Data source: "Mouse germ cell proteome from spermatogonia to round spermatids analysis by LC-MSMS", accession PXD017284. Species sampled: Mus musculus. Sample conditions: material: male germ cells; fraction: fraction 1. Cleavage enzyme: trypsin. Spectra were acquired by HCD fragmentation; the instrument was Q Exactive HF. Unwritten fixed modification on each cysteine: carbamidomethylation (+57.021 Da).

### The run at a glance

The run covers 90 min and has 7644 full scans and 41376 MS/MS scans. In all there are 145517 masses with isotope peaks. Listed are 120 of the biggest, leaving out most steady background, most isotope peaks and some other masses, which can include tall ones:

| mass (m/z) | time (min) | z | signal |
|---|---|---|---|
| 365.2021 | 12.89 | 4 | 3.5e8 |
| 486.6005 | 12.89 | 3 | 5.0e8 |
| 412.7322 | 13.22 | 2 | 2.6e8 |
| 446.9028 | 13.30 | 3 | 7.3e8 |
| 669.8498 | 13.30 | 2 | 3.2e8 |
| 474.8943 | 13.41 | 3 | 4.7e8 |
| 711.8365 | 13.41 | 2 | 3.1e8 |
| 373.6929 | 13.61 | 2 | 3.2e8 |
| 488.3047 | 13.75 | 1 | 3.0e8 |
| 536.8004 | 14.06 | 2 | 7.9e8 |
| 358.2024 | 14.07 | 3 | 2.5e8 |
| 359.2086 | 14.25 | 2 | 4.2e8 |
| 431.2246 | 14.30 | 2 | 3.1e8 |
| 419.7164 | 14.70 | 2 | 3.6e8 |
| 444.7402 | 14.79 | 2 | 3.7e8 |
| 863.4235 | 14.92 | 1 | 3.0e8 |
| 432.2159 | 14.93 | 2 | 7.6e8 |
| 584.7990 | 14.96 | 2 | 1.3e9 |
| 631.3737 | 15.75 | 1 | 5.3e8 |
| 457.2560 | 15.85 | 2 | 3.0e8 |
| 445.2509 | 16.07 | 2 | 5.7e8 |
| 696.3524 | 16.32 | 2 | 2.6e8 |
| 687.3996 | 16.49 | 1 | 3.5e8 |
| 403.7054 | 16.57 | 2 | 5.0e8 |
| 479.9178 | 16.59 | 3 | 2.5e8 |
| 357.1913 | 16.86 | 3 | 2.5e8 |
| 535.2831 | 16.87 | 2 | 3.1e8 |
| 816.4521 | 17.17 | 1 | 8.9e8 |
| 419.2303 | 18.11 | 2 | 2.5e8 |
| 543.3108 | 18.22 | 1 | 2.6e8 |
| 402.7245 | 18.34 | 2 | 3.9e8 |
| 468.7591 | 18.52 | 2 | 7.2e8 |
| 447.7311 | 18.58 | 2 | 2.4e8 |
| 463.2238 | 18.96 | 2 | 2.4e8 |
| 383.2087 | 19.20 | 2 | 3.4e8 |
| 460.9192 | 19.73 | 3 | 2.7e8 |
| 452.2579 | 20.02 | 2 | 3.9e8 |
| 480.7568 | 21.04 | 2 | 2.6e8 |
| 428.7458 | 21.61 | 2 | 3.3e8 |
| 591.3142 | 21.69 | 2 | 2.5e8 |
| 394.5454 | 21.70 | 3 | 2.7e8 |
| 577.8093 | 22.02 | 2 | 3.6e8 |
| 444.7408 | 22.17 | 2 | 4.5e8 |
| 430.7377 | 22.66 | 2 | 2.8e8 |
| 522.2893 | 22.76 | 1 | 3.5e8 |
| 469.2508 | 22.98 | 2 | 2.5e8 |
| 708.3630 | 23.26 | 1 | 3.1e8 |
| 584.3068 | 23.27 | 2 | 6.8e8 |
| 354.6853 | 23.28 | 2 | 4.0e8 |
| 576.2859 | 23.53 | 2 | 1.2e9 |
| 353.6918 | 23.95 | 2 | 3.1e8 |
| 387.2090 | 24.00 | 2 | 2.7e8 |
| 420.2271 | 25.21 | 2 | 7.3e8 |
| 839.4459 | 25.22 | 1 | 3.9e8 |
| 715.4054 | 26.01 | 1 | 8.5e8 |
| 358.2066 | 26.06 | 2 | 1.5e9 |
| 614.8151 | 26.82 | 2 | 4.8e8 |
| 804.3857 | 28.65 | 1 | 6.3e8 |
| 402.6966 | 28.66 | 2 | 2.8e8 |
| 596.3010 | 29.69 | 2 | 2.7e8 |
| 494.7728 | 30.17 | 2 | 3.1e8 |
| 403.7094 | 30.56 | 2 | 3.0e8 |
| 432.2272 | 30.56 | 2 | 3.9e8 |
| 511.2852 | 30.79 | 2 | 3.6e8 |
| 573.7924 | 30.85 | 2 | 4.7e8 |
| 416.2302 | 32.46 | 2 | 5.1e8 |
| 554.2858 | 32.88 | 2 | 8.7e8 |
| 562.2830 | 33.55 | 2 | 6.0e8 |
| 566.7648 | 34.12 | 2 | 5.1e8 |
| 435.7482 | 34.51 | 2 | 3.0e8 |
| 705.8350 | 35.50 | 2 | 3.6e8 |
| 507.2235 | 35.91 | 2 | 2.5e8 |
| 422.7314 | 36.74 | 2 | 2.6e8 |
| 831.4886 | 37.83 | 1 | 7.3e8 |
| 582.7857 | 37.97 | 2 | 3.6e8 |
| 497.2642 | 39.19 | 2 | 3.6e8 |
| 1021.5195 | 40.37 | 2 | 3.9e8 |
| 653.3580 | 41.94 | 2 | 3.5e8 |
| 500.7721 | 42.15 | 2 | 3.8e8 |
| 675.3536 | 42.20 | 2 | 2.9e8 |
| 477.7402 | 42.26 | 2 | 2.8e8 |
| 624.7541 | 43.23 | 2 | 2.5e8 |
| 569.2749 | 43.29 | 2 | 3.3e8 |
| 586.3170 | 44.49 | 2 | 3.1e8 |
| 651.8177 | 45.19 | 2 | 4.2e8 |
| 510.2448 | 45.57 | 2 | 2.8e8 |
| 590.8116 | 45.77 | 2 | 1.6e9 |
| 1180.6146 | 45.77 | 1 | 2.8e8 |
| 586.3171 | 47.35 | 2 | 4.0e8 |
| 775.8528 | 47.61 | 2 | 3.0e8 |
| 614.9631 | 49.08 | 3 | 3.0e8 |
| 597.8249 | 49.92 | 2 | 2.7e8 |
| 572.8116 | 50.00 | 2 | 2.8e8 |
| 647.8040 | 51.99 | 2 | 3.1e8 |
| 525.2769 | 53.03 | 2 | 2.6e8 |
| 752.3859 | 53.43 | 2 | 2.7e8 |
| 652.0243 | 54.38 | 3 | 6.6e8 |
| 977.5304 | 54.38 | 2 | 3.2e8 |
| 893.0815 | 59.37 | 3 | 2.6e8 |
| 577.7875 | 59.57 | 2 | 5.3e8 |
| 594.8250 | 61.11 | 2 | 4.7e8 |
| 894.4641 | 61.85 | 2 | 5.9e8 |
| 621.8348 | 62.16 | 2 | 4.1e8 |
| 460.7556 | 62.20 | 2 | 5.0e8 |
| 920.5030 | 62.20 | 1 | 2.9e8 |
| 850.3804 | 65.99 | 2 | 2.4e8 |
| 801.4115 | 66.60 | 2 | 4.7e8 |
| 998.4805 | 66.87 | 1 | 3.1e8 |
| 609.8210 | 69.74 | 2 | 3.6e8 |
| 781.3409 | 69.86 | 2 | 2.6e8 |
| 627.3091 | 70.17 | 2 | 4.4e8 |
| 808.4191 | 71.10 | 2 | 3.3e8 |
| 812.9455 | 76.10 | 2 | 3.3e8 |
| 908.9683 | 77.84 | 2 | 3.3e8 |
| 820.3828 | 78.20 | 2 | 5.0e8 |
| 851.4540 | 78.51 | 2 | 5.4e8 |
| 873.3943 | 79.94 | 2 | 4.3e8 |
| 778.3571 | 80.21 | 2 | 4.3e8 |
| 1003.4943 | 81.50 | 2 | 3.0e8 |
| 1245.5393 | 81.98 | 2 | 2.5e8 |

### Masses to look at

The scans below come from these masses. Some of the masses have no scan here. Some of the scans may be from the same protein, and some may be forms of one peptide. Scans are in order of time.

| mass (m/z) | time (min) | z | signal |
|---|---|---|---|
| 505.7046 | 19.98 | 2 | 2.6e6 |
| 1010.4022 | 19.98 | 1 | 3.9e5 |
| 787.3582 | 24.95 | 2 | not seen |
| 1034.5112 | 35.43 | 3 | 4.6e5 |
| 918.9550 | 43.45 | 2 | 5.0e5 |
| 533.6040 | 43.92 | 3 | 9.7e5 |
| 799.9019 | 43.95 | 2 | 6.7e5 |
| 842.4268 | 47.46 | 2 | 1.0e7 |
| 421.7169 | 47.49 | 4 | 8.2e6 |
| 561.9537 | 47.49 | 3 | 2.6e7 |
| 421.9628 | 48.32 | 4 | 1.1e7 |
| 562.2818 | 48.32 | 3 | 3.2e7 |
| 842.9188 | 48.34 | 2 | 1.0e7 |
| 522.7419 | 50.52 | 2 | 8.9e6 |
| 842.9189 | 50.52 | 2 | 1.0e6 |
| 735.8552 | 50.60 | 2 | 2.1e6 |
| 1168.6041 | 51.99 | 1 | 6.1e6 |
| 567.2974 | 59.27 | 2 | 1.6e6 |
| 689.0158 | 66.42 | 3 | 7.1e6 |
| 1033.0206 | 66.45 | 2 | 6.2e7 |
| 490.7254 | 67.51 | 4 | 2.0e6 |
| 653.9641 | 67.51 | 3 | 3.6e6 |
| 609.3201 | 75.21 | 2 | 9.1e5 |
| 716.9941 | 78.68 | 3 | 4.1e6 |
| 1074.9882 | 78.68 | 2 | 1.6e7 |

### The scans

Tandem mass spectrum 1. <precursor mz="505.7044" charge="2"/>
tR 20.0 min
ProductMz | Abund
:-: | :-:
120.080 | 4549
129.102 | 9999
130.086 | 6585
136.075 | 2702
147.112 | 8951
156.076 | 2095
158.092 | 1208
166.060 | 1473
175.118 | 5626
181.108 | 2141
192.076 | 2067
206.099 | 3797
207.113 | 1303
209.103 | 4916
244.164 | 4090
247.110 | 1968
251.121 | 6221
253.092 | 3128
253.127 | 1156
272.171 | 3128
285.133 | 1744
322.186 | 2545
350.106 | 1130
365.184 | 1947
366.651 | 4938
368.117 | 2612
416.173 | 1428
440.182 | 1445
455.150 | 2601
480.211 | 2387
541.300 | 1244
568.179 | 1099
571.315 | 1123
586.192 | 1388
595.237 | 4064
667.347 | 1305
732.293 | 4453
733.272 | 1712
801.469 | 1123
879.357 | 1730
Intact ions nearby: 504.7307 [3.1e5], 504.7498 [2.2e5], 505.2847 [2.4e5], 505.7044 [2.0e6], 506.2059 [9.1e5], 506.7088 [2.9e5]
Assigned peaks: F immonium 120.080 | y1-H2O 129.102 | y1-NH3 130.086 | y1 147.112 | a2 251.121 | HD internal 253.092 | FH internal 285.133 | y3 365.184 | y6++ 366.651 | HDD internal 368.117 | b3 416.173 | y7++ 440.182 | HDDS internal 455.150 | y4 480.211 | y5 595.237 | y6 732.293 | y7 879.357
Best candidate: MFHDDSMK (prob. 0.99)

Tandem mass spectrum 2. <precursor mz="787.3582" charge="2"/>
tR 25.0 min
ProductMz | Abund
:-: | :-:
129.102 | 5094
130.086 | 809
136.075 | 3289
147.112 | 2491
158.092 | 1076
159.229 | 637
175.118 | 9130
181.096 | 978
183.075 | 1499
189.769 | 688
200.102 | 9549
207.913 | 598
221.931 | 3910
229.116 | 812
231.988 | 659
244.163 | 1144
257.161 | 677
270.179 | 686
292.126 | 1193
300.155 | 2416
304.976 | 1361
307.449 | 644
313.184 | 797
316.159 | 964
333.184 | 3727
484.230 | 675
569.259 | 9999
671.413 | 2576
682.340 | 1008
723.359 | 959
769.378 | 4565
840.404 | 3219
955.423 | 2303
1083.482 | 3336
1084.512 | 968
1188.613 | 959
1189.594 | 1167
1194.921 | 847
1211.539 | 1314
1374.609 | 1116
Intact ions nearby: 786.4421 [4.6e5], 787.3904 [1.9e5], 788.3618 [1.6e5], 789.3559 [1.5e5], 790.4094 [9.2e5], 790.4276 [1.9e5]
Assigned peaks: Y immonium 136.075 | y1-NH3 158.092 | y1 175.118 | b2-NH3 183.075 | b2 200.102 | QY internal 292.126 | y4 569.259 | y5 682.340 | y6 769.378 | y7 840.404 | y8 955.423 | y9 1083.482 | b10-H2O 1084.512 | y10 1211.539 | y11 1374.609
Best candidate: AQYQQDASLPHCR (prob. 0.99)

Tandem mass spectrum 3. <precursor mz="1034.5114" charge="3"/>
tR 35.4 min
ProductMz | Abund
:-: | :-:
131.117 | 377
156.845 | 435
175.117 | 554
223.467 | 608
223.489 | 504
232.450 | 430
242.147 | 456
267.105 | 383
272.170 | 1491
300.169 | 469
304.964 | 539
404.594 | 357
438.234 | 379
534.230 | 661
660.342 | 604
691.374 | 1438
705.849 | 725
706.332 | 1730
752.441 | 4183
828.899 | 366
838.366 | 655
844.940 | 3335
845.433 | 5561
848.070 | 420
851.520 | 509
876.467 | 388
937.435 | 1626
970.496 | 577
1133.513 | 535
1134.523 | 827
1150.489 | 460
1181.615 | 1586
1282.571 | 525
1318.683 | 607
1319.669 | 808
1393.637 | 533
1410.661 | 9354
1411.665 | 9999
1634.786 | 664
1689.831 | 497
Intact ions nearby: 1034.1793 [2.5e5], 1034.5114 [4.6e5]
Assigned peaks: y1 175.117 | y2 272.170 | b19++ 937.435
Best candidate: DGATAHTHSRTSLGTGHVSNSENRISRPR (prob. 0.35); else none of these (prob. 0.65)

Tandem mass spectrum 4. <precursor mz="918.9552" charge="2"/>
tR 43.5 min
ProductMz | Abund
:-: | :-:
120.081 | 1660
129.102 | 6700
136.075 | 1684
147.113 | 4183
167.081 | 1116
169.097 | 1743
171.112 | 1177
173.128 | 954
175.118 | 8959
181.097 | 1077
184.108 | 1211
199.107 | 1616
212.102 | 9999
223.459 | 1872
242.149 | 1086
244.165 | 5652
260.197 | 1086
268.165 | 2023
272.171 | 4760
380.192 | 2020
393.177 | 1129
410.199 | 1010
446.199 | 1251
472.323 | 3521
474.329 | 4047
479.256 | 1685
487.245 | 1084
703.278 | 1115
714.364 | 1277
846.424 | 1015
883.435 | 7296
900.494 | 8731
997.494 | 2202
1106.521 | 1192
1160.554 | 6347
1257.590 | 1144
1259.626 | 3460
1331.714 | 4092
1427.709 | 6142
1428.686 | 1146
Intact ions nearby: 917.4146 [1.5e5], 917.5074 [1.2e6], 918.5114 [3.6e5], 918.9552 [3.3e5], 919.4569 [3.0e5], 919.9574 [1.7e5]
Assigned peaks: nothing assigned
Best candidate: not identified

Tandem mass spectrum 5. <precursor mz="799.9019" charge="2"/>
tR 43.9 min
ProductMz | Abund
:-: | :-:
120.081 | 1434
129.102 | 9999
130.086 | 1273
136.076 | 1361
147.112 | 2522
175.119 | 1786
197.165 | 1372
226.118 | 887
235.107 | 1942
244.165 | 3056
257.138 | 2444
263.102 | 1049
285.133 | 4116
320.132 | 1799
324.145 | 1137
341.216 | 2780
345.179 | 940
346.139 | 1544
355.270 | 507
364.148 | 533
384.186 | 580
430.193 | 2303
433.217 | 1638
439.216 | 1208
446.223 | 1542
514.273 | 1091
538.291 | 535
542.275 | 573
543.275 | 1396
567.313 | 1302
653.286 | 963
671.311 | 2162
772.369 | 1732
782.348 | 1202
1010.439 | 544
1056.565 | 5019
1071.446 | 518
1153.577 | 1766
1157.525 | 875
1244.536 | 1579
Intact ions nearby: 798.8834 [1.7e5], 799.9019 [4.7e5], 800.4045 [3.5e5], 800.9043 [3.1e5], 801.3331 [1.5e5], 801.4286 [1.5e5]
Assigned peaks: F immonium 120.081 | y1-H2O 129.102 | y1-NH3 130.086 | Y immonium 136.076 | y1 147.112 | b3 355.270 | y8 1010.439 | y10 1244.536
Best candidate: KLLSFYEQQEGEK (prob. 0.90)

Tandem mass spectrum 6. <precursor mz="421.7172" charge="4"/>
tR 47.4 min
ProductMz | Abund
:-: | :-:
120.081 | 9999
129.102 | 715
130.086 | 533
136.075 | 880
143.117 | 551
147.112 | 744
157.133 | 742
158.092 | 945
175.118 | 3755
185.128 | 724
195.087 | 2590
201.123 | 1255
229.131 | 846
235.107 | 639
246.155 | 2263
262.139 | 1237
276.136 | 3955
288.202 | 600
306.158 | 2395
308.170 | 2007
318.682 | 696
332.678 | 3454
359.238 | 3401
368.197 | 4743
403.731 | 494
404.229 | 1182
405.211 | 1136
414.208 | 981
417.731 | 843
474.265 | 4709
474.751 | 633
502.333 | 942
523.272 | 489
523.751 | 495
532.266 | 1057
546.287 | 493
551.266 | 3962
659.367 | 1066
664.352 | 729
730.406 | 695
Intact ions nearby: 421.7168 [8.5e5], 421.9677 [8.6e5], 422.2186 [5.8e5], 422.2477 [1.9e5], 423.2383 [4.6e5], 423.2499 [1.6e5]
Assigned peaks: F immonium 120.081 | LA-CO internal 157.133 | y1-NH3 158.092 | y1 175.118 | LA internal 185.128 | y2-NH3 229.131 | y2 246.155 | b5++ 276.136 | b6++ 332.678 | y3 359.238 | b7++ 368.197 | b4 414.208 | b8++ 417.731 | y4 474.265 | b9++ 474.751 | a5 523.272 | b10-NH3++ 523.751 | b10++ 532.266 | b5 551.266 | b6 664.352
Best candidate: RGEAHLAVNDFDLAR (prob. 0.99)

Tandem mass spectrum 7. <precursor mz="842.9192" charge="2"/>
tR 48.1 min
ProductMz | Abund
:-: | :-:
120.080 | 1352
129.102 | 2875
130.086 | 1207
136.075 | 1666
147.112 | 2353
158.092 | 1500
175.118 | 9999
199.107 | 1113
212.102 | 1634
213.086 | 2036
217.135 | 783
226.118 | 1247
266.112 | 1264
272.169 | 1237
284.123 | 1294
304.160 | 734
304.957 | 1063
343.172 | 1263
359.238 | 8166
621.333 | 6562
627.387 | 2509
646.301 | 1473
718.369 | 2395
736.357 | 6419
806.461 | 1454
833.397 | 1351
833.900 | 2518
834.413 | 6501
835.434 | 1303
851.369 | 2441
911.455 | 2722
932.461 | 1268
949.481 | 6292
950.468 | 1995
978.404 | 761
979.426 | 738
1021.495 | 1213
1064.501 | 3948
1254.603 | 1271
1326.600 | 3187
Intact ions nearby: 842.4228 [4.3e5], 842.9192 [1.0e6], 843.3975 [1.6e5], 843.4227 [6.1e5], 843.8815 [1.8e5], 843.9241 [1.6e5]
Assigned peaks: F immonium 120.080 | y1-NH3 158.092 | y1 175.118 | b3 343.172 | y3 359.238 | y5 621.333 | y6 736.357 | precursor-NH3++ 834.413 | b9-NH3 932.461 | b9 949.481 | y9 1021.495 | b10 1064.501 | y11-NH3 1254.603 | b12 1326.600
Best candidate: RGEAHLAVN(deam)DFDLAR (prob. 0.99)

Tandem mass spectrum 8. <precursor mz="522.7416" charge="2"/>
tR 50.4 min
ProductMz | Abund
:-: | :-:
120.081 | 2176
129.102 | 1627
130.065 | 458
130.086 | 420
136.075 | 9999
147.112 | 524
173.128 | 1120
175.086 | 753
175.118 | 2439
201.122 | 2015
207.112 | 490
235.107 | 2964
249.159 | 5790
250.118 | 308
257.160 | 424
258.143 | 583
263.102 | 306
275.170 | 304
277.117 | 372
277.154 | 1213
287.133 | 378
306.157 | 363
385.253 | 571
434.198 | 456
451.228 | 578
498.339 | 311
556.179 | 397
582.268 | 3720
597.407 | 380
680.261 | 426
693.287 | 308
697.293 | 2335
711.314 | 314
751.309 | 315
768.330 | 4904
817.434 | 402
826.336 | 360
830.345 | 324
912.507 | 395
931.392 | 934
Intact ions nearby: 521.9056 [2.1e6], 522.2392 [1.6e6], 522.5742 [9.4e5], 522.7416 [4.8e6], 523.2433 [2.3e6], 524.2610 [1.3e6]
Assigned peaks: F immonium 120.081 | Y immonium 136.075 | y1 175.118 | YA-CO internal 207.112 | YA internal 235.107 | a2 249.159 | FE internal 277.117 | b2 277.154 | y2-NH3 287.133 | y3-NH3 434.198 | y3 451.228 | y4 582.268 | y5-NH3 680.261 | y5 697.293 | y6-NH3 751.309 | y6 768.330 | y7 931.392
Best candidate: LYAN(deam)MFER (prob. 0.99)

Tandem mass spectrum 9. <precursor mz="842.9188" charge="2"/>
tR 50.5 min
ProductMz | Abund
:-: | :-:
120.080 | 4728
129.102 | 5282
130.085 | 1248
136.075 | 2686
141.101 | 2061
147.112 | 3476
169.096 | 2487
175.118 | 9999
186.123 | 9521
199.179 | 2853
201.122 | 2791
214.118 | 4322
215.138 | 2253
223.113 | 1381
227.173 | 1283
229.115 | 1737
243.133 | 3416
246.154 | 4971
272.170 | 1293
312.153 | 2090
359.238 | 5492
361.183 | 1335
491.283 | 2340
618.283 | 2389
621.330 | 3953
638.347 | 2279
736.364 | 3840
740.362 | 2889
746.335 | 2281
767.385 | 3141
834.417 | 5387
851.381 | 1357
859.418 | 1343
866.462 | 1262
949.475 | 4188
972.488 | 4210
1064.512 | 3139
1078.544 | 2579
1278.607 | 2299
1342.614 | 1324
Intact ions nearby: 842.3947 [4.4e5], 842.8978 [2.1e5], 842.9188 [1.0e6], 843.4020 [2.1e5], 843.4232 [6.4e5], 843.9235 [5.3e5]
Assigned peaks: F immonium 120.080 | y1 175.118 | y2 246.154 | y3 359.238 | y5 621.330 | y6 736.364 | precursor-NH3++ 834.417 | y7 851.381 | b9 949.475 | b10 1064.512
Best candidate: RGEAHLAVN(deam)DFDLAR (prob. 0.40); else none of these (prob. 0.60)

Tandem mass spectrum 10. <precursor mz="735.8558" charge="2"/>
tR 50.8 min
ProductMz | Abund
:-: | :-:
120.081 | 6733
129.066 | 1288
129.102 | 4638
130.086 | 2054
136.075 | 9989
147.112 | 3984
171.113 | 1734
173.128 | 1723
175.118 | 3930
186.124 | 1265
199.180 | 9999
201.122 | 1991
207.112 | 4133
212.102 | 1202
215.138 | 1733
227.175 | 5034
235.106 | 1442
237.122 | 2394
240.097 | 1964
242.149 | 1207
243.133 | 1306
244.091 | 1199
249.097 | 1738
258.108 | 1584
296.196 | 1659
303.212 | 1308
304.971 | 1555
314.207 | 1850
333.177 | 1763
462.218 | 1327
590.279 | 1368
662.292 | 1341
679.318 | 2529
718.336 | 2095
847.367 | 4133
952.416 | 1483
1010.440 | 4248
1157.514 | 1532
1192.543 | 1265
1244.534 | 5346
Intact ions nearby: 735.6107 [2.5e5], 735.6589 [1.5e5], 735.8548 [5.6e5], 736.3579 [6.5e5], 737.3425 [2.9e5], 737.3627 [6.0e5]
Against scan 5, this peptide measures about 128.09 Da lighter. Shared peaks include scan 5's y1, y8 and y10. Shifted by that mass: scan 5's b3 to 227.175 (b2 here).
Assigned peaks: F immonium 120.081 | y1-H2O 129.102 | y1-NH3 130.086 | Y immonium 136.075 | y1 147.112 | LS-CO internal 173.128 | a2 199.180 | LS internal 201.122 | SF-CO internal 207.112 | b2 227.175 | SF internal 235.106 | EQ-H2O internal 240.097 | EQ internal 258.108 | b3-H2O 296.196 | b3 314.207 | y3 333.177 | y4 462.218 | y5 590.279 | y11++ 679.318 | y6 718.336 | y7 847.367 | y8 1010.440 | y9 1157.514 | y10 1244.534
Best candidate: LLSFYEQQEGEK (prob. 0.99)

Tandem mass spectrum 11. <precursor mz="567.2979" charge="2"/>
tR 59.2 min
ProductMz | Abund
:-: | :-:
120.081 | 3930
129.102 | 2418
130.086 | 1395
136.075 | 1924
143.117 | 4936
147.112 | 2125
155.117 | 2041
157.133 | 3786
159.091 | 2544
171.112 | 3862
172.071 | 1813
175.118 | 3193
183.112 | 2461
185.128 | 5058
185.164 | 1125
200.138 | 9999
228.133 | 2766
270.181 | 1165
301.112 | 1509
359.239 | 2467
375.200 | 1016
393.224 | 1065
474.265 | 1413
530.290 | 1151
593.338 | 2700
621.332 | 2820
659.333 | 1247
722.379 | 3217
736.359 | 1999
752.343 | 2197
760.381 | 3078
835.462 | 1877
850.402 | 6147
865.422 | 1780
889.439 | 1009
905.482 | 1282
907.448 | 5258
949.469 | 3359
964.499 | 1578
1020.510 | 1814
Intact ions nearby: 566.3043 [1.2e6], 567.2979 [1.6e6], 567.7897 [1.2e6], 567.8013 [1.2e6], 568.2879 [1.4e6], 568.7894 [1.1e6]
Compared with scan 6, the neutral mass is about 550.26 Da lighter. Shared peaks include that scan's y1, y3 and y4.
Assigned peaks: F immonium 120.081 | a2 157.133 | y1 175.118 | b2 185.128 | y3 359.239 | y4 474.265 | y5 621.332 | y6 736.359 | y7 850.402 | y8 949.469 | y9 1020.510
Best candidate: LAVNDFDLAR (prob. 0.99)

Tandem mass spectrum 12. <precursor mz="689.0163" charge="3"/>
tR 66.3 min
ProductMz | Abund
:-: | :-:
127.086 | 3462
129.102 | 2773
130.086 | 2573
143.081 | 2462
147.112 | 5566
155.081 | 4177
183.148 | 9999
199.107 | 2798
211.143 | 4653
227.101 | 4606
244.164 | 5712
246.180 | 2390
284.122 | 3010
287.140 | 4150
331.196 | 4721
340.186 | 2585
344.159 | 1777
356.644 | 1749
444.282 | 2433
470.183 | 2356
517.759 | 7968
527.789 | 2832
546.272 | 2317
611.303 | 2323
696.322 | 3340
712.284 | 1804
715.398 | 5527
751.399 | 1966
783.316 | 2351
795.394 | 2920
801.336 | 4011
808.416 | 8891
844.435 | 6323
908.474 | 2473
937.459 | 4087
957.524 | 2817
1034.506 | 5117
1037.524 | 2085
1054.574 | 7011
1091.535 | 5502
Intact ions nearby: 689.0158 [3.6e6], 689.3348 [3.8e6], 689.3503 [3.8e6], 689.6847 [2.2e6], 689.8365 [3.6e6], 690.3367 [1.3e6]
Assigned peaks: y1-H2O 129.102 | y1-NH3 130.086 | b2 143.081 | y1 147.112 | y2 244.164 | y3 331.196 | PLE internal 340.186 | y4 444.282 | y10++ 527.789 | PLEGVD internal 611.303 | b8-H2O 712.284 | y7 715.398 | b9-H2O 783.316 | b9 801.336 | y8 844.435 | y9 957.524 | y10 1054.574
Best candidate: AAEN(deam)GAQSAPLPLEGVDISPK (prob. 0.90)

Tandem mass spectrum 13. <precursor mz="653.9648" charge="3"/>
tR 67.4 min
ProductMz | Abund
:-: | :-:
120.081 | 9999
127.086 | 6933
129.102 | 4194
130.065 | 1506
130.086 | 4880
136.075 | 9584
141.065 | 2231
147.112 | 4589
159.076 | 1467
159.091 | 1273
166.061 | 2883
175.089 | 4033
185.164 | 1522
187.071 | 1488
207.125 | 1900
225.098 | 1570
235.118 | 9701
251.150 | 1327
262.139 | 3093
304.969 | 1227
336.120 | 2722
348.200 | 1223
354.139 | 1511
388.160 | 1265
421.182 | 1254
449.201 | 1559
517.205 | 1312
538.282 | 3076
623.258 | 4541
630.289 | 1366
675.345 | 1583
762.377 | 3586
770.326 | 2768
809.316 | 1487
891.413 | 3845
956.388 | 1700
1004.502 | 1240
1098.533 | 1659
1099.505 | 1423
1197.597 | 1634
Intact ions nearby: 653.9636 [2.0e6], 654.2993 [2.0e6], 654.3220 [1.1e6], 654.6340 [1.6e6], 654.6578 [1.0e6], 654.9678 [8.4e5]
Assigned peaks: F immonium 120.081 | y1-H2O 129.102 | y1-NH3 130.086 | Y immonium 136.075 | y1 147.112 | a2 159.076 | b2 187.071 | PH-CO internal 207.125 | SH internal 225.098 | PH internal 235.118 | HL internal 251.150 | y2 262.139 | PHL internal 348.200 | ESH internal 354.139 | SHY internal 388.160 | b4 421.182 | ESHY internal 517.205 | y4 538.282 | PHLCD internal 623.258 | y15+++ 630.289 | y5 675.345 | y6 762.377 | PHLCDF internal 770.326 | b7 809.316 | y7 891.413 | b8 956.388 | y8 1004.502
Best candidate: ADPHLCDFLESHYLDK (prob. 0.99)

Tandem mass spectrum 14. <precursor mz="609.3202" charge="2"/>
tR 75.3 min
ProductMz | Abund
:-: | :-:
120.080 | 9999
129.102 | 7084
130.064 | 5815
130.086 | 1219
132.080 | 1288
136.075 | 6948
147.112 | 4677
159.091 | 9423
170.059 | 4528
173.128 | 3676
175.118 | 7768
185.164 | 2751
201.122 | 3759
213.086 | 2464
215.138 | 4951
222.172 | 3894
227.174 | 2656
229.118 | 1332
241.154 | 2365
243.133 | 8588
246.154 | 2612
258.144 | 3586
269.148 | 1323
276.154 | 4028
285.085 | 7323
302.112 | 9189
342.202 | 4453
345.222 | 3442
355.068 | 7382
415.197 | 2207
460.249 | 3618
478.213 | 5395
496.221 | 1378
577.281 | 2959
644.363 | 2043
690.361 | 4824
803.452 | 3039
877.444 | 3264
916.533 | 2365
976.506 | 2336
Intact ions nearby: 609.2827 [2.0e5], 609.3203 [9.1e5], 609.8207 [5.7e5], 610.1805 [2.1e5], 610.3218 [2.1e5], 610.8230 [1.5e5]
Assigned peaks: y1-H2O 129.102 | y1-NH3 130.086 | y1 147.112 | W immonium 159.091 | y2-H2O 258.144 | y2 276.154 | b2 302.112 | DIL internal 342.202 | b3 415.197 | y4 478.213 | y5 577.281 | y6 690.361 | y7 803.452 | y8 916.533
Best candidate: WDILLVSDEK (prob. 0.99)

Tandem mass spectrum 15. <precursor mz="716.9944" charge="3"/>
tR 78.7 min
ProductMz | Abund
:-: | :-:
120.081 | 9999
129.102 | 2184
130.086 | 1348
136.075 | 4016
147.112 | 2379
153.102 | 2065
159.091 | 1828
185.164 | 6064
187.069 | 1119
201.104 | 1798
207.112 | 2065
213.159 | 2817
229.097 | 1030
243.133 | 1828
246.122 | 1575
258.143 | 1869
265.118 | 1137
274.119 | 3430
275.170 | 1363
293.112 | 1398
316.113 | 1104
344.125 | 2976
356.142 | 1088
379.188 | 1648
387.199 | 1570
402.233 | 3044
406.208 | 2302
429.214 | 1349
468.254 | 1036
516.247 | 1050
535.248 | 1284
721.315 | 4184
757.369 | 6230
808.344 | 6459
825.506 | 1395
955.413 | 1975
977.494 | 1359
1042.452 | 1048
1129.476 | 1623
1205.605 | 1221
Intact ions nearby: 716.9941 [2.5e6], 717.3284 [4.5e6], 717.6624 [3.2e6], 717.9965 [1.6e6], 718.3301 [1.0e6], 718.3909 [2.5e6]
Assigned peaks: F immonium 120.081 | y1-H2O 129.102 | y1-NH3 130.086 | Y immonium 136.075 | y1 147.112 | W immonium 159.091 | a2 185.164 | GE internal 187.069 | b2 213.159 | LE internal 243.133 | SW-CO internal 246.122 | y2-NH3 258.143 | EY-CO internal 265.118 | SW internal 274.119 | y2 275.170 | EY internal 293.112 | GEE internal 316.113 | SWL internal 387.199 | y3 406.208 | WLE internal 429.214 | b4-H2O 468.254 | y4 535.248 | y6 721.315 | y7 808.344 | y8 955.413 | y9 1042.452 | y10 1129.476
Best candidate: IVSWLEYESSFSGEEMQK (prob. 0.99)

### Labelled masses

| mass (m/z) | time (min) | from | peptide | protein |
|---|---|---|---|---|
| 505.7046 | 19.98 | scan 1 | MFHDDSMK | Chaf1b |
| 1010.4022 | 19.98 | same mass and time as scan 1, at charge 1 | MFHDDSMK | Chaf1b |
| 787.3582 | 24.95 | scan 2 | AQYQQDASLPHCR | Ercc2 |
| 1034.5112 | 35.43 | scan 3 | DGATAHTHSRTSLGTGHVSNSENRISRPR (only a guess) | - |
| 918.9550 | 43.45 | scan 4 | not assigned | - |
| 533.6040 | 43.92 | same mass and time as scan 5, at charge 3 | KLLSFYEQQEGEK | Ercc2 |
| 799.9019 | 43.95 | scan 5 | KLLSFYEQQEGEK | Ercc2 |
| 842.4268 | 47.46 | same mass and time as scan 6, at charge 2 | RGEAHLAVNDFDLAR | Fkbp4 |
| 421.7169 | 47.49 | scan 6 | RGEAHLAVNDFDLAR | Fkbp4 |
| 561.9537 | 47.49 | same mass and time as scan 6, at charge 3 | RGEAHLAVNDFDLAR | Fkbp4 |
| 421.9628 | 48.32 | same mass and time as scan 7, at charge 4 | RGEAHLAVN(deam)DFDLAR | Fkbp4 |
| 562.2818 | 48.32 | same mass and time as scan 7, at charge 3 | RGEAHLAVN(deam)DFDLAR | Fkbp4 |
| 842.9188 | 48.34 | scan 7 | RGEAHLAVN(deam)DFDLAR | Fkbp4 |
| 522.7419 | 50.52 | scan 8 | LYAN(deam)MFER | Fkbp4 |
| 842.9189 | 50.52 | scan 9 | RGEAHLAVN(deam)DFDLAR (only a guess) | Fkbp4, if the peptide is right |
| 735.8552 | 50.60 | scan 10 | LLSFYEQQEGEK | Ercc2 |
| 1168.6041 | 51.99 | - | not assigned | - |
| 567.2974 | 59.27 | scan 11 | LAVNDFDLAR | Fkbp4 |
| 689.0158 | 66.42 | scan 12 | AAEN(deam)GAQSAPLPLEGVDISPK | Fkbp4 |
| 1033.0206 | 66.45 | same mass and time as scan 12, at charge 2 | AAEN(deam)GAQSAPLPLEGVDISPK | Fkbp4 |
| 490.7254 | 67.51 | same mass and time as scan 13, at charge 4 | ADPHLCDFLESHYLDK | a variant or close relative of Ftl1 |
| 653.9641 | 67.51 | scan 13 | ADPHLCDFLESHYLDK | a variant or close relative of Ftl1 |
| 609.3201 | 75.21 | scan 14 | WDILLVSDEK | Gsdmd |
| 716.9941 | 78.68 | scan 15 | IVSWLEYESSFSGEEMQK | Fkbp4 |
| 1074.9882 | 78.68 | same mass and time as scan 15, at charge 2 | IVSWLEYESSFSGEEMQK | Fkbp4 |

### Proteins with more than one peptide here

- Scans 2, 5 and 10: 3 peptides of General transcription and DNA repair factor IIH helicase subunit XPD (Ercc2, O08811). These scans cover residues 89-101 and 144-156 of its 760 residues.
- Scans 6, 7, 8, 11, 12 and 15: 5 peptides of Peptidyl-prolyl cis-trans isomerase FKBP4 (Fkbp4, P30416). These scans cover residues 8-28, 296-313, 359-373 and 410-417 of its 458 residues. Scan 9 may belong here too.